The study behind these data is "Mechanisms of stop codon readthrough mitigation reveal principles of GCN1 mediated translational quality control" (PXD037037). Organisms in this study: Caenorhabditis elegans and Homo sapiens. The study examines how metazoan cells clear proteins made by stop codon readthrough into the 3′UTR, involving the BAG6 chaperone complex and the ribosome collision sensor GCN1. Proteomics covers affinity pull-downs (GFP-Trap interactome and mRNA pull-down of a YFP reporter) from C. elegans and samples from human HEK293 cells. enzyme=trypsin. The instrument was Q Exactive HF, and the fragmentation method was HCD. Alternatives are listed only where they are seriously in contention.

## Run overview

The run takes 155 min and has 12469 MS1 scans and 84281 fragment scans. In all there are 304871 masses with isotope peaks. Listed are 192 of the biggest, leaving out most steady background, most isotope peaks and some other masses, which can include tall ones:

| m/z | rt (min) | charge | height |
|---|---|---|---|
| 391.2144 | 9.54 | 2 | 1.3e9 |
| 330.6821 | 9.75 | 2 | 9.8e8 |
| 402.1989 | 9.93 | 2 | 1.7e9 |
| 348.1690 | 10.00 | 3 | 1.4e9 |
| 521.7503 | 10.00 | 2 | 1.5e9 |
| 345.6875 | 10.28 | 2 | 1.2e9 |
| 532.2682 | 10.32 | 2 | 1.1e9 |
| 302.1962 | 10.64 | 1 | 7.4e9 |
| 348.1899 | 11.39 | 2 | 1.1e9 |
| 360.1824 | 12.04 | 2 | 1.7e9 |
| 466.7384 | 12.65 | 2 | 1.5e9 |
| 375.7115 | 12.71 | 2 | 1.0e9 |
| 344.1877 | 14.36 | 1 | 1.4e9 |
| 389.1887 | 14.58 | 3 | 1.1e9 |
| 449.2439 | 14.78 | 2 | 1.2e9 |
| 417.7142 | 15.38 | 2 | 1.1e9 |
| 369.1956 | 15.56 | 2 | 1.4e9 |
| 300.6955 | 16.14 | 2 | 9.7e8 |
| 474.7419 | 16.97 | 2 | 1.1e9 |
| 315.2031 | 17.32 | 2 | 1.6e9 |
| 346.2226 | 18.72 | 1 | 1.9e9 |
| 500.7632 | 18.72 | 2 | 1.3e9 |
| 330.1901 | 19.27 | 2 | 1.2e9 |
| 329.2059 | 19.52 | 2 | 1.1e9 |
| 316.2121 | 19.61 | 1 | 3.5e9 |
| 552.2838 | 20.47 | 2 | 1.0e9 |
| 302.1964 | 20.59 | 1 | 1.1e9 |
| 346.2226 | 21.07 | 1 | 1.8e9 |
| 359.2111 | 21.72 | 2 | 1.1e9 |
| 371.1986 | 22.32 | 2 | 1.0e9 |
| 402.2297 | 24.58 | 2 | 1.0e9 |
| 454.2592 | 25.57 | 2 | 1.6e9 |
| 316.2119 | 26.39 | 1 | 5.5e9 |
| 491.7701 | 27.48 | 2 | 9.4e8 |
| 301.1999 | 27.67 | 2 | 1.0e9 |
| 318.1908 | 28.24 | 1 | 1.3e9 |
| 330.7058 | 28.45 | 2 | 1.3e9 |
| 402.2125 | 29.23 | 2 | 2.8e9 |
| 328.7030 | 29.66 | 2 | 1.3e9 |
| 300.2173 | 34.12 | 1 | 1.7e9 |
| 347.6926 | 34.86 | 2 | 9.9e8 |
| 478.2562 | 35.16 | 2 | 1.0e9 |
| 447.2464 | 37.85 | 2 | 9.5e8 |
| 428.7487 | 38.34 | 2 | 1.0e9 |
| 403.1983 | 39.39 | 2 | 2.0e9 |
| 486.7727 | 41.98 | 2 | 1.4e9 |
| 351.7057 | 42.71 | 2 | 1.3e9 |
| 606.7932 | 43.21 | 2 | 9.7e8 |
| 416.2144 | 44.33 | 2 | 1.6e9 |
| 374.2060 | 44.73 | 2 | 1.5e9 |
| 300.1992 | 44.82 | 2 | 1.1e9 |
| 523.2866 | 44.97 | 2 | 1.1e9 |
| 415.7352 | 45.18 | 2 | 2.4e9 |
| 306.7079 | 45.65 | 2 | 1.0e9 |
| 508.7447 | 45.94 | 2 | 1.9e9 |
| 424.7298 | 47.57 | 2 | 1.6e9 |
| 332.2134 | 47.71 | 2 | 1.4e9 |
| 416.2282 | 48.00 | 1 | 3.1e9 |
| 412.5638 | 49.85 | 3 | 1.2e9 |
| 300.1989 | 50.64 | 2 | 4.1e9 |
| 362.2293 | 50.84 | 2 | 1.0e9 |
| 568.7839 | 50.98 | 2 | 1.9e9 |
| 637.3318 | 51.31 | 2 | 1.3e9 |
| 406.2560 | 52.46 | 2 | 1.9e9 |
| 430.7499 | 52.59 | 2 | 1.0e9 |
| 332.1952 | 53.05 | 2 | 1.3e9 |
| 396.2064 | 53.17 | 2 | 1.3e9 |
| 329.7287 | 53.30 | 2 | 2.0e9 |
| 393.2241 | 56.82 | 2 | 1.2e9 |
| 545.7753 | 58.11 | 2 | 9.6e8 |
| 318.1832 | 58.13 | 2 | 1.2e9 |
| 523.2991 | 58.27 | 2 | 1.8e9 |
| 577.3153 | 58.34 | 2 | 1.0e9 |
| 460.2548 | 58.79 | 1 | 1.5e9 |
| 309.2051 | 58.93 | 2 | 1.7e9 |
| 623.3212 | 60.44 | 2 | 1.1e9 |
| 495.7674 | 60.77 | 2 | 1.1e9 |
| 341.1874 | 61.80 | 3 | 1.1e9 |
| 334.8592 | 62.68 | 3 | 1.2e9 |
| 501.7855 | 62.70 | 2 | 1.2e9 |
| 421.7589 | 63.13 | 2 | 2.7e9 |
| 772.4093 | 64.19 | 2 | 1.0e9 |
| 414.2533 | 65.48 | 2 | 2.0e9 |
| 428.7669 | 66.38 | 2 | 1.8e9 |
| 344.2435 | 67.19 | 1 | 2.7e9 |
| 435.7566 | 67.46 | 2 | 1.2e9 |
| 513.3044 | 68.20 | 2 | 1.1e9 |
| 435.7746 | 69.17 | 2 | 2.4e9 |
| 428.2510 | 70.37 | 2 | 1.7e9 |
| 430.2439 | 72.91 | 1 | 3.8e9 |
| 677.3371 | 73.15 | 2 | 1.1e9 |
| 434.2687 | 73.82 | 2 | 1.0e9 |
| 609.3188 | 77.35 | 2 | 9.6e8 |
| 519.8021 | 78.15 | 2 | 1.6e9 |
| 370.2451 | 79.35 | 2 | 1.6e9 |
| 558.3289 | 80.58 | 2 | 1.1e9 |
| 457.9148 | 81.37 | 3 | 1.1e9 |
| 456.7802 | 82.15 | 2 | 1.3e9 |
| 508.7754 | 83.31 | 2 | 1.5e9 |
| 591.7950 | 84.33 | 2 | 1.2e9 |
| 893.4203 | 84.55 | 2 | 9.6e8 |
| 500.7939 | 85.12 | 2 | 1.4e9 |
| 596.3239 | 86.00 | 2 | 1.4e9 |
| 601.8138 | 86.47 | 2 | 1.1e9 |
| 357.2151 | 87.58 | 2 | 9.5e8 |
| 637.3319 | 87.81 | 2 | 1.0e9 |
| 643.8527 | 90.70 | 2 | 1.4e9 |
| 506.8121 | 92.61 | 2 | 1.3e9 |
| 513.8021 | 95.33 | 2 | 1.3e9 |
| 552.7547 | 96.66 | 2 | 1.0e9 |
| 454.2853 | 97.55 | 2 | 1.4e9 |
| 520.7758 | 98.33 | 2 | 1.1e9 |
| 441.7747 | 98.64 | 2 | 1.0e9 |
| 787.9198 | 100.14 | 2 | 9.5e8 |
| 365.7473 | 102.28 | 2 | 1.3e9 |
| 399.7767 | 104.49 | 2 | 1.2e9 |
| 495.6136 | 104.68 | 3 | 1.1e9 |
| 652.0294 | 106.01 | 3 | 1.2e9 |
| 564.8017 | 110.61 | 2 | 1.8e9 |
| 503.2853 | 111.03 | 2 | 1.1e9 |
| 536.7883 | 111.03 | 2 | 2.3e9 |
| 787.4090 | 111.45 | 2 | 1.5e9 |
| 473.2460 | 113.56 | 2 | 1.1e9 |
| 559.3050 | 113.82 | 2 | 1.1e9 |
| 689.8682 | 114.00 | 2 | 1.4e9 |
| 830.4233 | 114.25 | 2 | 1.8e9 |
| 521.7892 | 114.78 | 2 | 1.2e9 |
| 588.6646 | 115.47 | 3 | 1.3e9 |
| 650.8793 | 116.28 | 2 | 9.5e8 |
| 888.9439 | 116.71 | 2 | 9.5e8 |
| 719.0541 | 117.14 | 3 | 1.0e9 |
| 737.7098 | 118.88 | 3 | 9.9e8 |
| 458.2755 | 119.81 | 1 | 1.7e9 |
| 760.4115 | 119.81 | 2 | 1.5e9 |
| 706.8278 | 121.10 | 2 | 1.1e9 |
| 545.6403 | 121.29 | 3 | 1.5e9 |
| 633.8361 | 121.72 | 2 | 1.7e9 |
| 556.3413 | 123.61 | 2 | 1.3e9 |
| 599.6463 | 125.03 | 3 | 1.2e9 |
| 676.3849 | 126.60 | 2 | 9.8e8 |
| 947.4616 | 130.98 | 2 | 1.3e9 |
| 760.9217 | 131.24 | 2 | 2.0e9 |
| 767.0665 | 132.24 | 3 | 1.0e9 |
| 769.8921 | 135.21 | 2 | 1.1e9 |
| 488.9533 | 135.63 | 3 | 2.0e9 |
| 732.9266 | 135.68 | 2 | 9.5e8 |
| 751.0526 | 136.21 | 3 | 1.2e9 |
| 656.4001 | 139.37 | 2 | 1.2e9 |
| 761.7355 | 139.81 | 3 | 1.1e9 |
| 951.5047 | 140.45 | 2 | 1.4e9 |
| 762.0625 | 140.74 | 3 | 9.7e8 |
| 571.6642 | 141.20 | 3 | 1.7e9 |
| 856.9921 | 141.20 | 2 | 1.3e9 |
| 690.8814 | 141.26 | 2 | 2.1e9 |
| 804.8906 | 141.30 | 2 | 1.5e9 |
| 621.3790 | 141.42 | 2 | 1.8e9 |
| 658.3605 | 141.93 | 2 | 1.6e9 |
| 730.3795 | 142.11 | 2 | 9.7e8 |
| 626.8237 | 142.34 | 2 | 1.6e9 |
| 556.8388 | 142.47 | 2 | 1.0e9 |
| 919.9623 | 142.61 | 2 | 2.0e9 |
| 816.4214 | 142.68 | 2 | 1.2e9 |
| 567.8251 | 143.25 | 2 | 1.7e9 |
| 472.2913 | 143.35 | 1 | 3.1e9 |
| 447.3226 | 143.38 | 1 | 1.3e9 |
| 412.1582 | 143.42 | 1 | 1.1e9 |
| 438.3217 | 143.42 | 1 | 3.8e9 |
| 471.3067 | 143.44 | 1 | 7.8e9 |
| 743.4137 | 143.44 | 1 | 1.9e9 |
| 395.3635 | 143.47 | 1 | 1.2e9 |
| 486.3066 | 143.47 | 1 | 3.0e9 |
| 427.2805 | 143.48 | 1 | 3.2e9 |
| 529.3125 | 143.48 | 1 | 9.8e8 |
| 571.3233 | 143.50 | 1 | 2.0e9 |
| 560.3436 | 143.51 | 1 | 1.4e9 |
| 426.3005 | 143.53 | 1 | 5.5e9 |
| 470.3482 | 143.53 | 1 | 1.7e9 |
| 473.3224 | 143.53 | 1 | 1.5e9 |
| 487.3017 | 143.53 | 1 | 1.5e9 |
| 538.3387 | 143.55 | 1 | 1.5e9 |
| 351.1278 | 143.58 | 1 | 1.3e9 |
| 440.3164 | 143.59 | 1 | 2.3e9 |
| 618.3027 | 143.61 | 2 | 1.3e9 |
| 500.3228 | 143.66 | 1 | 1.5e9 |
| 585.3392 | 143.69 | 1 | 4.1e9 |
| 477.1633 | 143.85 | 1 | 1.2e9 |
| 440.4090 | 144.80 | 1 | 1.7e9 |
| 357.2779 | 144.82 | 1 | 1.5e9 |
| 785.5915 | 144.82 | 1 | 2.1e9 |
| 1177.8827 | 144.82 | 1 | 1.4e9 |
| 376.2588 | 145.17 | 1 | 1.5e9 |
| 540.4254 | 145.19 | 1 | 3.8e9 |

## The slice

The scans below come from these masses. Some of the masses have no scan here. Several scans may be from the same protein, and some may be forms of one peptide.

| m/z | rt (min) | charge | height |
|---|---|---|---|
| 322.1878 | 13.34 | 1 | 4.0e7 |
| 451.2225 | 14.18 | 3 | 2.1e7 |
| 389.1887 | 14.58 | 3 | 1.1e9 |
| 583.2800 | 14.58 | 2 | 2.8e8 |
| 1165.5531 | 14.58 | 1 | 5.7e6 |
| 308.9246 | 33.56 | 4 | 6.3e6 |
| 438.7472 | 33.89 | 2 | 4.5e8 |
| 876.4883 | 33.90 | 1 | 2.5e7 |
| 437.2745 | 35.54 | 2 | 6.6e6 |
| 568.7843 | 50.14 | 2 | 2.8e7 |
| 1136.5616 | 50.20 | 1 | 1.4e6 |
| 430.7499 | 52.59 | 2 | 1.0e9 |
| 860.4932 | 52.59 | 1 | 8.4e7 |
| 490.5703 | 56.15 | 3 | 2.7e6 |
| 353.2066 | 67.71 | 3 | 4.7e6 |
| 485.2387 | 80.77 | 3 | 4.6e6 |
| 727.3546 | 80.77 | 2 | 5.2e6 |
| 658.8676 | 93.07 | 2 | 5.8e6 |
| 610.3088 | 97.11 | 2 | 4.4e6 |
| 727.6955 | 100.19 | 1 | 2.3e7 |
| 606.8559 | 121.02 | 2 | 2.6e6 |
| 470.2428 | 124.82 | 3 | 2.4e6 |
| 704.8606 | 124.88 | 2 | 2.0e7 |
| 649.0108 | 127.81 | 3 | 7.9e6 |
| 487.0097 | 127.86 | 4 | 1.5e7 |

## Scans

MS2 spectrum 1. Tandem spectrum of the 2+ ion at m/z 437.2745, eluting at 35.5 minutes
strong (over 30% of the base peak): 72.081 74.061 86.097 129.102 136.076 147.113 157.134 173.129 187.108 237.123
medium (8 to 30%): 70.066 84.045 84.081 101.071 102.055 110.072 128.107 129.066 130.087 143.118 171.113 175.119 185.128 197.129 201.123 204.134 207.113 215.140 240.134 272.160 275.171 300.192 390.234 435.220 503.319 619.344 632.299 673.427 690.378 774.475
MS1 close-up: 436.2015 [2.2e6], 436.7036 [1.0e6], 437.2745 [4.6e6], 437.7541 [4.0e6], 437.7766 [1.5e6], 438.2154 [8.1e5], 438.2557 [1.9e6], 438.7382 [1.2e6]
Marked peaks:
| m/z | ion |
|---|---|
| 147.113 | y1 |
| 204.134 | y2 |
| 390.234 | y3 |
| 503.319 | y4 |
| 673.427 | y6 |
| 774.475 | y7 |
| 201.123 | b2 |
| 129.102 | y1-H2O |
| 130.087 | y1-NH3 |
| 187.108 | y2-NH3 |
| 300.192 | y5-NH3++ |
| 240.134 | b3-H2O |
| 173.129 | a2 |
| 143.118 | internal-GI-CO |
| 171.113 | internal-GI |
| 272.160 | internal-TGI |
| 72.081 | imm V |
| 74.061 | imm T |
| 84.081 | imm K-NH3 |
| 86.097 | imm L/I |
Matches:
1) VTGILK(cm)GK (75%)
2) something unlisted (25%)
Protein: Large ribosomal subunit protein uL24 (rpl-26, Q19869), if the peptide is right

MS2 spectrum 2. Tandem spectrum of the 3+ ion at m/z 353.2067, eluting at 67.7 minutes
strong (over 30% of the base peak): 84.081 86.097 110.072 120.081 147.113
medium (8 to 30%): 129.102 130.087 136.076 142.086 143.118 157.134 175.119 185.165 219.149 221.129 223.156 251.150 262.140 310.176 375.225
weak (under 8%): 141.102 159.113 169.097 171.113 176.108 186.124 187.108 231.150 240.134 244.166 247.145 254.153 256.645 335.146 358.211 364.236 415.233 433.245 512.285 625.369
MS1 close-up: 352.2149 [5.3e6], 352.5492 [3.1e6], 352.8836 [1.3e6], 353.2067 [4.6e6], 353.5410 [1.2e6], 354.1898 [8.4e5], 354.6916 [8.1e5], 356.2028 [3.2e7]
Marked peaks:
| m/z | ion |
|---|---|
| 147.113 | y1 |
| 262.140 | y2 |
| 375.225 | y3 |
| 512.285 | y4 |
| 256.645 | y4++ |
| 625.369 | y5 |
| 433.245 | b3 |
| 129.102 | y1-H2O |
| 130.087 | y1-NH3 |
| 415.233 | b3-H2O |
| 159.113 | a1 |
| 219.149 | internal-FV-CO |
| 223.156 | internal-IH-CO |
| 247.145 | internal-FV |
| 251.150 | internal-IH |
| 364.236 | internal-IHI |
| 84.081 | imm K-NH3 |
| 86.097 | imm L/I |
| 110.072 | imm H |
| 120.081 | imm F |
Matches:
1) K(cm)FVIHIDK (75%)
2) something unlisted (25%)
Protein: Large ribosomal subunit protein uL24 (rpl-26, Q19869), if the peptide is right

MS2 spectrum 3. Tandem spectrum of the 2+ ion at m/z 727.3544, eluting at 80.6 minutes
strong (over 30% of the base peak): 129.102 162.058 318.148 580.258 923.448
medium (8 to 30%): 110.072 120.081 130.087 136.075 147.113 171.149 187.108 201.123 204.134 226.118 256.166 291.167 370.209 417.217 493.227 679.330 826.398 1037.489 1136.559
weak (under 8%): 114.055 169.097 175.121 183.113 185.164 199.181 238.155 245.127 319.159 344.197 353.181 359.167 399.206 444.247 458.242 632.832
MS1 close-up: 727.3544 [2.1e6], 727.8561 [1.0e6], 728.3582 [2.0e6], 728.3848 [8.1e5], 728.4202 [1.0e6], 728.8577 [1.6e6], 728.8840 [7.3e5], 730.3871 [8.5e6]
Marked peaks:
| m/z | ion |
|---|---|
| 147.113 | y1 |
| 204.134 | y2 |
| 291.167 | y3 |
| 493.227 | y5 |
| 580.258 | y6 |
| 679.330 | y7 |
| 826.398 | y8 |
| 923.448 | y9 |
| 1037.489 | y10 |
| 1136.559 | y11 |
| 632.832 | y12++ |
| 318.148 | b2 |
| 417.217 | b3 |
| 129.102 | y1-H2O |
| 130.087 | y1-NH3 |
| 187.108 | y2-NH3 |
| 399.206 | b3-H2O |
| 162.058 | a1 |
| 245.127 | internal-PF |
| 344.197 | internal-PFV |
| 458.242 | internal-VNPF |
| 120.081 | imm F |
Matches:
1) (ac)-M(ox)KVNPFVSSDSGK (99%)
Protein: Large ribosomal subunit protein uL24 (rpl-26, Q19869)

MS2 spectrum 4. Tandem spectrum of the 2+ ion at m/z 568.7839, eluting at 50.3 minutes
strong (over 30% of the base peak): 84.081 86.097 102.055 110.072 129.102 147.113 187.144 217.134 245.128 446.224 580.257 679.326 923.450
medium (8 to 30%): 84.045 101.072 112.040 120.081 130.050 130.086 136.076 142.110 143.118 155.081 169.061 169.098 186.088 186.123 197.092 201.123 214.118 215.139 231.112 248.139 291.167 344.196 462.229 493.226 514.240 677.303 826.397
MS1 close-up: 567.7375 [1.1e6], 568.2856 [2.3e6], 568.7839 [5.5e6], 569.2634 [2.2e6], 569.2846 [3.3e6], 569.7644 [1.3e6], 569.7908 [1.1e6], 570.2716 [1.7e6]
Compared with scan 3, this peptide measures about 317.14 Da lighter. Recurring here: that scan's y1, y3, y5, y6, y7, y8 and y9.
Marked peaks:
| m/z | ion |
|---|---|
| 147.113 | y1 |
| 291.167 | y3 |
| 493.226 | y5 |
| 580.257 | y6 |
| 679.326 | y7 |
| 826.397 | y8 |
| 923.450 | y9 |
| 462.229 | y9++ |
| 214.118 | b2 |
| 129.102 | y1-H2O |
| 130.086 | y1-NH3 |
| 197.092 | b2-NH3 |
| 186.123 | a2 |
| 344.196 | internal-PFV |
| 84.081 | imm K-NH3 |
| 120.081 | imm F |
Matches:
1) VNPFVSSDSGK (99%)
Protein: Large ribosomal subunit protein uL24 (rpl-26, Q19869)

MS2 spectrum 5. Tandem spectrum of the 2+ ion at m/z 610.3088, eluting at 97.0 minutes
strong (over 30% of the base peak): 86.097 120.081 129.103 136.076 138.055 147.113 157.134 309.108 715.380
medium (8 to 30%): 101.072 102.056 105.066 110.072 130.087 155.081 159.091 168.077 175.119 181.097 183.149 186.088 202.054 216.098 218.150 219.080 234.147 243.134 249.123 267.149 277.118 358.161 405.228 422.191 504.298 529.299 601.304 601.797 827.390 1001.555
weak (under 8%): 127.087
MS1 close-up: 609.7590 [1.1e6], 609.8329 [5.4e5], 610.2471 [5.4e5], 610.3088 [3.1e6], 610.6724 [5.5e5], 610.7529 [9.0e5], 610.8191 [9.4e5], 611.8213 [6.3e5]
Marked peaks:
| m/z | ion |
|---|---|
| 175.119 | y1 |
| 405.228 | y3 |
| 504.298 | y4 |
| 715.380 | y6-NH3 |
| 601.304 | p-H2O++ |
| 601.797 | p-NH3++ |
| 102.056 | imm E |
Matches:
1) RTDDEVVVMR (35%)
2) something unlisted (65%)
Protein: Large ribosomal subunit protein uL24 (rpl-26, Q19869), if the peptide is right

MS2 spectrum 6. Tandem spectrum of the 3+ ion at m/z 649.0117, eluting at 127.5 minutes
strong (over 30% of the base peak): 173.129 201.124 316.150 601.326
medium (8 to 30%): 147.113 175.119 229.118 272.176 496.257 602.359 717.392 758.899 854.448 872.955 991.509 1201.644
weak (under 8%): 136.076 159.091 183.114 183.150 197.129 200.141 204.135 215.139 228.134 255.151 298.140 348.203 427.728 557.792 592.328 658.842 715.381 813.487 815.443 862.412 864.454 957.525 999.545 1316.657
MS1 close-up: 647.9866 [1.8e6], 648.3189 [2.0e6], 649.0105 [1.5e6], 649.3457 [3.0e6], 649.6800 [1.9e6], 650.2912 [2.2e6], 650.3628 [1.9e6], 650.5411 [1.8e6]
Marked peaks:
| m/z | ion |
|---|---|
| 175.119 | y1 |
| 602.359 | y5 |
| 717.392 | y6 |
| 854.448 | y7 |
| 427.728 | y7++ |
| 991.509 | y8 |
| 496.257 | y8++ |
| 1201.644 | y10 |
| 601.326 | y10++ |
| 658.842 | y11++ |
| 715.381 | y12++ |
| 758.899 | y13++ |
| 815.443 | y14++ |
| 872.955 | y15++ |
| 201.124 | b2 |
| 316.150 | b3 |
| 183.114 | b2-H2O |
| 298.140 | b3-H2O |
| 173.129 | a2 |
| 200.141 | internal-NL-CO |
| 228.134 | internal-NL |
| 229.118 | internal-ID |
| 348.203 | internal-PLH |
Matches:
1) SIDISLDPLHHDNLSIR (99%)
Protein: Mitochondrial Ribosomal Protein, Large (mrpl-53, Q7YX52)

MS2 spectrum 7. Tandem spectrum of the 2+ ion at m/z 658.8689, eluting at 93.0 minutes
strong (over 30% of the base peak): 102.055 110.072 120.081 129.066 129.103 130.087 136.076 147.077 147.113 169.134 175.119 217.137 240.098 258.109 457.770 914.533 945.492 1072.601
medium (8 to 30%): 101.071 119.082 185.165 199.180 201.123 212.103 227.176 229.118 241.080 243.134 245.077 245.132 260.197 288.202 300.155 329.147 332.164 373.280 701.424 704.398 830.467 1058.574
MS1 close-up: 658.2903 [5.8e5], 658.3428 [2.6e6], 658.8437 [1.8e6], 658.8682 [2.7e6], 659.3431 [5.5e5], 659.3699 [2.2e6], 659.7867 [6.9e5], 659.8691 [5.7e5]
Marked peaks:
| m/z | ion |
|---|---|
| 175.119 | y1 |
| 288.202 | y2 |
| 704.398 | y5 |
| 914.533 | y7 |
| 457.770 | y7++ |
| 1072.601 | y9 |
| 245.132 | b2 |
| 332.164 | b3 |
| 217.137 | a2 |
| 102.055 | imm E |
Matches:
1) IMSAPLTK(cm)ELR (70%)
2) something unlisted (30%)
Protein: Large ribosomal subunit protein uL24 (rpl-26, Q19869), if the peptide is right

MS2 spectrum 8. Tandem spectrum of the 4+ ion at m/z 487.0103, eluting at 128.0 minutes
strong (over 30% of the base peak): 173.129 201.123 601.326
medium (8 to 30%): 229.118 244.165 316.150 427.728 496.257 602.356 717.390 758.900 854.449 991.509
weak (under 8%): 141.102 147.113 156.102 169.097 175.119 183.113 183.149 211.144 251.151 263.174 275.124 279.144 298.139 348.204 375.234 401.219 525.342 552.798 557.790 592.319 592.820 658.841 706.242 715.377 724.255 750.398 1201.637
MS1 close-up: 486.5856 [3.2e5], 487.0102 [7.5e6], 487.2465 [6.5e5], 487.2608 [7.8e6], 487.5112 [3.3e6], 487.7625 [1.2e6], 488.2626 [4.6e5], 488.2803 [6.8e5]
Same neutral mass as scan 6, at another charge and at about the same time. Recurring here: scan 6's y7++, y8, y8++, y10, y10++, y11++, y12++ and y13++.
Marked peaks:
| m/z | ion |
|---|---|
| 175.119 | y1 |
| 375.234 | y3 |
| 602.356 | y5 |
| 717.390 | y6 |
| 854.449 | y7 |
| 427.728 | y7++ |
| 991.509 | y8 |
| 496.257 | y8++ |
| 552.798 | y9++ |
| 1201.637 | y10 |
| 601.326 | y10++ |
| 401.219 | y10+++ |
| 658.841 | y11++ |
| 715.377 | y12++ |
| 758.900 | y13++ |
| 201.123 | b2 |
| 316.150 | b3 |
| 592.319 | y10-H2O++ |
| 183.113 | b2-H2O |
| 298.139 | b3-H2O |
| 173.129 | a2 |
| 183.149 | internal-PL-CO |
| 211.144 | internal-PL |
| 229.118 | internal-ID |
| 251.151 | internal-LH |
| 275.124 | internal-HH |
| 348.204 | internal-PLH |
| 592.820 | y10-H2O++ isotope |
Matches:
1) SIDISLDPLHHDNLSIR (99%)
Protein: Mitochondrial Ribosomal Protein, Large (mrpl-53, Q7YX52)

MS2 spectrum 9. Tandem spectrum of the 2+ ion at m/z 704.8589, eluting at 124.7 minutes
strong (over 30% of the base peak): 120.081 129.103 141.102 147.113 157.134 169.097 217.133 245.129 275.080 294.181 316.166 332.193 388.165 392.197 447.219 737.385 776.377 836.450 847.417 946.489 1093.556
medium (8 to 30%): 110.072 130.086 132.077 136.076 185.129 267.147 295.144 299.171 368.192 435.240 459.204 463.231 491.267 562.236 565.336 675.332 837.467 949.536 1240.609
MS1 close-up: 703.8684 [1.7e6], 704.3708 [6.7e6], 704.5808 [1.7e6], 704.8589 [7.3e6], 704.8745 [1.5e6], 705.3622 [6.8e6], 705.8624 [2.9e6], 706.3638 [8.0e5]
Marked peaks:
| m/z | ion |
|---|---|
| 147.113 | y1 |
| 332.193 | y3 |
| 447.219 | y4 |
| 675.332 | y6 |
| 776.377 | y7 |
| 847.417 | y8 |
| 946.489 | y9 |
| 1093.556 | y10 |
| 1240.609 | y11 |
| 169.097 | b2 |
| 316.166 | b3 |
| 463.231 | b4 |
| 129.103 | y1-H2O |
| 130.086 | y1-NH3 |
| 141.102 | a2 |
| 435.240 | a4 |
| 217.133 | internal-PF-CO |
| 245.129 | internal-PF |
| 295.144 | internal-FF |
| 392.197 | internal-PFF |
| 491.267 | internal-PFFV |
| 120.081 | imm F |
Matches:
1) APFFVATLDDGQK (99%)
Protein: Mitochondrial Ribosomal Protein, Large (mrpl-53, Q7YX52)
Likely also present: AINC(cam)LVGDGTIFK [z=2] - b2 185.129, y2 294.181, b3 299.171, b4 459.204, y5 565.336, y7 737.385, y8 836.450, y9 949.536

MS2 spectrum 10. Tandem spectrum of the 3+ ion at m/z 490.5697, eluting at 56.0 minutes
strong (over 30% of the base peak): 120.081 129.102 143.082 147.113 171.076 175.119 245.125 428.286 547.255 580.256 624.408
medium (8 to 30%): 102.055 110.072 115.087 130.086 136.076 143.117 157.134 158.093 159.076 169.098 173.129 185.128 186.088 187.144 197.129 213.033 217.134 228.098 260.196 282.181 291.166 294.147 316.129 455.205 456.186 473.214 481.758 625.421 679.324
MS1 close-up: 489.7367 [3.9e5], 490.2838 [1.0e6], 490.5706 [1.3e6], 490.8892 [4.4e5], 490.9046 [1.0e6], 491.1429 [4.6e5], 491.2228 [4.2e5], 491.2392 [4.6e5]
Marked peaks:
| m/z | ion |
|---|---|
| 147.113 | y1 |
| 291.166 | y3 |
| 580.256 | y6 |
| 679.324 | y7 |
| 547.255 | b4 |
| 129.102 | y1-H2O |
| 130.086 | y1-NH3 |
| 316.129 | b2-H2O |
| 120.081 | imm F |
Matches:
1) M(ox)K(cm)VNPFVSSDSGK (40%)
2) something unlisted (60%)
Protein: Large ribosomal subunit protein uL24 (rpl-26, Q19869), if the peptide is right

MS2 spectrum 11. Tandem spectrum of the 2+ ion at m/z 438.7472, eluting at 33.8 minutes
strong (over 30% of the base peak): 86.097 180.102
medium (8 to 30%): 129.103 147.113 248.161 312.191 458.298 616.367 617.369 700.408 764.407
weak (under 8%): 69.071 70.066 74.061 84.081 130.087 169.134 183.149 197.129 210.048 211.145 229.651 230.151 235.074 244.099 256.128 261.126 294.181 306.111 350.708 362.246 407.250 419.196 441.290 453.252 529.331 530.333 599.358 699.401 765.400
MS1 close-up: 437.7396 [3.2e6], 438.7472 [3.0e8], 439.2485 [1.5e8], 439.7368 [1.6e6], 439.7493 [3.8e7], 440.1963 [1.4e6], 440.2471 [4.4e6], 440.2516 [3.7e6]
Marked peaks:
| m/z | ion |
|---|---|
| 147.113 | y1 |
| 248.161 | y2 |
| 458.298 | y4 |
| 229.651 | y4++ |
| 529.331 | y5 |
| 616.367 | y6 |
| 261.126 | b2 |
| 419.196 | b4 |
| 129.103 | y1-H2O |
| 130.087 | y1-NH3 |
| 230.151 | y2-H2O |
| 699.401 | y7-CH4SO |
| 197.129 | b2-CH4SO |
| 183.149 | internal-PL-CO |
| 211.145 | internal-PL |
| 235.074 | internal-M(ox)S |
| 256.128 | internal-SAP |
| 294.181 | internal-PLT-H2O |
| 306.111 | internal-M(ox)SA |
| 312.191 | internal-PLT |
| 70.066 | imm P |
| 74.061 | imm T |
| 84.081 | imm K-NH3 |
| 86.097 | imm L/I |
Matches:
1) IM(ox)SAPLTK (99%)
Protein: Large ribosomal subunit protein uL24 (rpl-26, Q19869)

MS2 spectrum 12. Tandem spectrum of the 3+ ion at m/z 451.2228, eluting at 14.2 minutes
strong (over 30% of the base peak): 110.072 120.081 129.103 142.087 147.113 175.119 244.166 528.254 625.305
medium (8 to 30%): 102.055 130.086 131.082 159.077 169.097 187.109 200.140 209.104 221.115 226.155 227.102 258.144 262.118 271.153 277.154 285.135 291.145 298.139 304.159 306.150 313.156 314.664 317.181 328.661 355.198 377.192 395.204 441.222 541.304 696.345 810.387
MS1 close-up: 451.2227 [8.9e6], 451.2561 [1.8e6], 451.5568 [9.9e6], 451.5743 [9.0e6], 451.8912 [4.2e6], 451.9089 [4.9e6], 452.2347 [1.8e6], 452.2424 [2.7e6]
Marked peaks:
| m/z | ion |
|---|---|
| 175.119 | y1 |
| 304.159 | y2 |
| 441.222 | y3 |
| 221.115 | y3++ |
| 528.254 | y4 |
| 625.305 | y5 |
| 313.156 | y5++ |
| 696.345 | y6 |
| 810.387 | y7 |
| 258.144 | b2 |
| 395.204 | b3 |
| 328.661 | b5++ |
| 377.192 | b3-H2O |
| 169.097 | internal-AP |
| 209.104 | internal-AH |
| 262.118 | internal-FN |
| 285.135 | internal-HF |
| 102.055 | imm E |
| 110.072 | imm H |
| 120.081 | imm F |
Matches:
1) K(cm)AHFNAPSHER (70%)
2) something unlisted (30%)
Protein: Large ribosomal subunit protein uL24 (rpl-26, Q19869), if the peptide is right

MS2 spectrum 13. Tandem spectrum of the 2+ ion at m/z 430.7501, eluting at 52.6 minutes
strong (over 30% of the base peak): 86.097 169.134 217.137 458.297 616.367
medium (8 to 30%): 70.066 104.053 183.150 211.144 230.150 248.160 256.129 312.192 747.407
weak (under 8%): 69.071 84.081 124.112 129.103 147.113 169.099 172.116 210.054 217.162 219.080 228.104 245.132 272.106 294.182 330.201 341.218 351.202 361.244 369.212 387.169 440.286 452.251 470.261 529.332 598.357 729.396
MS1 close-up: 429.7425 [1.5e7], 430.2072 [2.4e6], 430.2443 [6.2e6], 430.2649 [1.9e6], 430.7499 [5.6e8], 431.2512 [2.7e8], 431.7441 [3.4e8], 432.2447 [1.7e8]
Compared with scan 11, this peptide measures about 15.99 Da lighter. The peaks in common include scan 11's y1, y2, y4, y5 and y6. Moved by the same mass: scan 11's b2 to 245.132.
Marked peaks:
| m/z | ion |
|---|---|
| 147.113 | y1 |
| 248.160 | y2 |
| 361.244 | y3 |
| 458.297 | y4 |
| 529.332 | y5 |
| 616.367 | y6 |
| 747.407 | y7 |
| 245.132 | b2 |
| 129.103 | y1-H2O |
| 230.150 | y2-H2O |
| 440.286 | y4-H2O |
| 598.357 | y6-H2O |
| 729.396 | y7-H2O |
| 217.137 | a2 |
| 169.099 | internal-AP |
| 183.150 | internal-PL-CO |
| 211.144 | internal-PL |
| 219.080 | internal-MS |
| 256.129 | internal-SAP |
| 294.182 | internal-PLT-H2O |
| 312.192 | internal-PLT |
| 369.212 | internal-SAPL |
| 387.169 | internal-MSAP |
| 70.066 | imm P |
| 84.081 | imm K-NH3 |
| 86.097 | imm L/I |
| 104.053 | imm M |
Matches:
1) IMSAPLTK (99%)
Protein: Large ribosomal subunit protein uL24 (rpl-26, Q19869)

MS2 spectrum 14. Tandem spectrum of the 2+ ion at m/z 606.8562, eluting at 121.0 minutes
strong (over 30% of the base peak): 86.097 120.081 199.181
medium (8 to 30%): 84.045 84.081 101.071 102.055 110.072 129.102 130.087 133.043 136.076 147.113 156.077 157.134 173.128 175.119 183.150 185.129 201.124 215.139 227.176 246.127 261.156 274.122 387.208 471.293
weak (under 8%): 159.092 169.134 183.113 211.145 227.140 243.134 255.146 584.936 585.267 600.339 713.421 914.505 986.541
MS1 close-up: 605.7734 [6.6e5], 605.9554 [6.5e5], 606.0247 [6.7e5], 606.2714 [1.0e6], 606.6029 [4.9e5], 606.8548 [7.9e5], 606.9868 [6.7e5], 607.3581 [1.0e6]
Marked peaks:
| m/z | ion |
|---|---|
| 147.113 | y1 |
| 261.156 | y2 |
| 471.293 | y4 |
| 600.339 | y5 |
| 713.421 | y6 |
| 986.541 | y8 |
| 227.176 | b2 |
| 387.208 | b3 |
| 129.102 | y1-H2O |
| 130.087 | y1-NH3 |
| 199.181 | a2 |
| 183.150 | internal-PI-CO |
| 211.145 | internal-PI |
| 215.139 | internal-IE-CO |
| 243.134 | internal-IE |
| 246.127 | internal-IC(cam)-CO |
| 274.122 | internal-IC(cam) |
| 84.045 | imm E-H2O |
| 84.081 | imm K-NH3 |
| 86.097 | imm L/I |
| 102.055 | imm E |
| 133.043 | imm C(cam) |
Matches:
1) LIC(cam)LIEPINK (99%)
Protein: Putative hydroxypyruvate isomerase (C05D11.5, Q11185)

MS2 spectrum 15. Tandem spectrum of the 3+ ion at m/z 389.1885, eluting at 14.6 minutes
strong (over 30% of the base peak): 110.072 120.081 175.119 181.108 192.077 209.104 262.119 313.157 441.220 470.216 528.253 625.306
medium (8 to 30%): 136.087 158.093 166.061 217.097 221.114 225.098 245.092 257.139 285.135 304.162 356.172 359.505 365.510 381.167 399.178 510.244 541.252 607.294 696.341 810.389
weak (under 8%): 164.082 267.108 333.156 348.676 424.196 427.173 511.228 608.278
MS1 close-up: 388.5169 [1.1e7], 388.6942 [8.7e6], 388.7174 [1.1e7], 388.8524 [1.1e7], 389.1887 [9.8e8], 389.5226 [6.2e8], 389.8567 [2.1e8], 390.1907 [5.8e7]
Marked peaks:
| m/z | ion |
|---|---|
| 175.119 | y1 |
| 304.162 | y2 |
| 441.220 | y3 |
| 221.114 | y3++ |
| 528.253 | y4 |
| 625.306 | y5 |
| 313.157 | y5++ |
| 696.341 | y6 |
| 348.676 | y6++ |
| 810.389 | y7 |
| 365.510 | y9+++ |
| 209.104 | b2 |
| 356.172 | b3 |
| 470.216 | b4 |
| 541.252 | b5 |
| 158.093 | y1-NH3 |
| 424.196 | y3-NH3 |
| 510.244 | y4-H2O |
| 511.228 | y4-NH3 |
| 607.294 | y5-H2O |
| 608.278 | y5-NH3 |
| 181.108 | a2 |
| 225.098 | internal-SH |
| 257.139 | internal-HF-CO |
| 262.119 | internal-FN |
| 267.108 | internal-HE |
| 285.135 | internal-HF |
| 333.156 | internal-FNA |
| 399.178 | internal-HFN |
| 110.072 | imm H |
| 120.081 | imm F |
Matches:
1) AHFNAPSHER (99%)
Protein: Large ribosomal subunit protein uL24 (rpl-26, Q19869)

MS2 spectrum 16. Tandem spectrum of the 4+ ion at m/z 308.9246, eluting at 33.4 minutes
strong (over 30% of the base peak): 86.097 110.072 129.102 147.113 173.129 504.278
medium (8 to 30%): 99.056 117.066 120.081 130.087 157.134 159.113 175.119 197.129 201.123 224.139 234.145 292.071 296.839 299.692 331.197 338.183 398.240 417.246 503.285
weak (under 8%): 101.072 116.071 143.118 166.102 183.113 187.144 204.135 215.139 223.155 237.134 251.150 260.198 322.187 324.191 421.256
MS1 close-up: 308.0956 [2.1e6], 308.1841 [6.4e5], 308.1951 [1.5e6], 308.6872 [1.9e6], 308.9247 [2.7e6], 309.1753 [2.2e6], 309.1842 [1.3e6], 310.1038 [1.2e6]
Marked peaks:
| m/z | ion |
|---|---|
| 147.113 | y1 |
| 234.145 | y2 |
| 331.197 | y3 |
| 166.102 | y3++ |
| 296.839 | y8+++ |
| 129.102 | y1-H2O |
| 130.087 | y1-NH3 |
| 117.066 | a2 |
| 338.183 | internal-TVH |
| 421.256 | internal-HIGI |
| 86.097 | imm L/I |
| 110.072 | imm H |
Matches:
1) GSTVHIGIHPSK (75%)
2) something unlisted (25%)
Protein: Large ribosomal subunit protein uL24 (rpl-26, Q19869), if the peptide is right

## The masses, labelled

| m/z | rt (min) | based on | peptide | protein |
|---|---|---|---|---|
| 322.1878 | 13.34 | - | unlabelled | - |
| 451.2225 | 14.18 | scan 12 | K(cm)AHFNAPSHER (uncertain) | rpl-26, if the peptide is right |
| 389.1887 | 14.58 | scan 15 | AHFNAPSHER | rpl-26 |
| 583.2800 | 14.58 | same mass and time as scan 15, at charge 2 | AHFNAPSHER | rpl-26 |
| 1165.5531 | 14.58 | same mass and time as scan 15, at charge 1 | AHFNAPSHER | rpl-26 |
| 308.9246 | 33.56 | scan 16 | GSTVHIGIHPSK (uncertain) | rpl-26, if the peptide is right |
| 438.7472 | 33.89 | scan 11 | IM(ox)SAPLTK | rpl-26 |
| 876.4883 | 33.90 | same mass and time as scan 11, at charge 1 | IM(ox)SAPLTK | rpl-26 |
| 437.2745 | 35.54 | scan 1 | VTGILK(cm)GK (uncertain) | rpl-26, if the peptide is right |
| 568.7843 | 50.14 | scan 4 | VNPFVSSDSGK | rpl-26 |
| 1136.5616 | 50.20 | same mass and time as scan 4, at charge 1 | VNPFVSSDSGK | rpl-26 |
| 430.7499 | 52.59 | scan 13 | IMSAPLTK | rpl-26 |
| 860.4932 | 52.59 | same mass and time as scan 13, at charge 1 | IMSAPLTK | rpl-26 |
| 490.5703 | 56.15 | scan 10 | M(ox)K(cm)VNPFVSSDSGK (only a guess) | rpl-26, if the peptide is right |
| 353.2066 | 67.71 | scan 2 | K(cm)FVIHIDK (uncertain) | rpl-26, if the peptide is right |
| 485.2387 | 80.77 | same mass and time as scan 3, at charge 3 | (ac)-M(ox)KVNPFVSSDSGK | rpl-26 |
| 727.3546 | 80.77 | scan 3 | (ac)-M(ox)KVNPFVSSDSGK | rpl-26 |
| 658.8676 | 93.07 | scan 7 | IMSAPLTK(cm)ELR (uncertain) | rpl-26, if the peptide is right |
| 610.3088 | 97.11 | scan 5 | RTDDEVVVMR (only a guess) | rpl-26, if the peptide is right |
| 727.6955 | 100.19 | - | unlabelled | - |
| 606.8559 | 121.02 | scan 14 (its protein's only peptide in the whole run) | LIC(cam)LIEPINK | C05D11.5 (rests on one peptide) |
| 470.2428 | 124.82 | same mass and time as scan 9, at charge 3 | APFFVATLDDGQK | mrpl-53 |
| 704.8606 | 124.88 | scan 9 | APFFVATLDDGQK | mrpl-53 |
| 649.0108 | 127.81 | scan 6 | SIDISLDPLHHDNLSIR | mrpl-53 |
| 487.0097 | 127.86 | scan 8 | SIDISLDPLHHDNLSIR | mrpl-53 |

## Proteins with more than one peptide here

- Scans 3, 4, 11, 13 and 15: 4 peptides of Large ribosomal subunit protein uL24 (rpl-26, Q19869). These scans cover residues 1-13, 17-26 and 29-36 of its 142 residues. Scans 1, 2, 5, 7, 10, 12 and 16 may belong here too.
- Scans 6, 8 and 9: 2 peptides of Mitochondrial Ribosomal Protein, Large (mrpl-53, Q7YX52). These scans cover residues 34-50 and 80-92 of its 129 residues.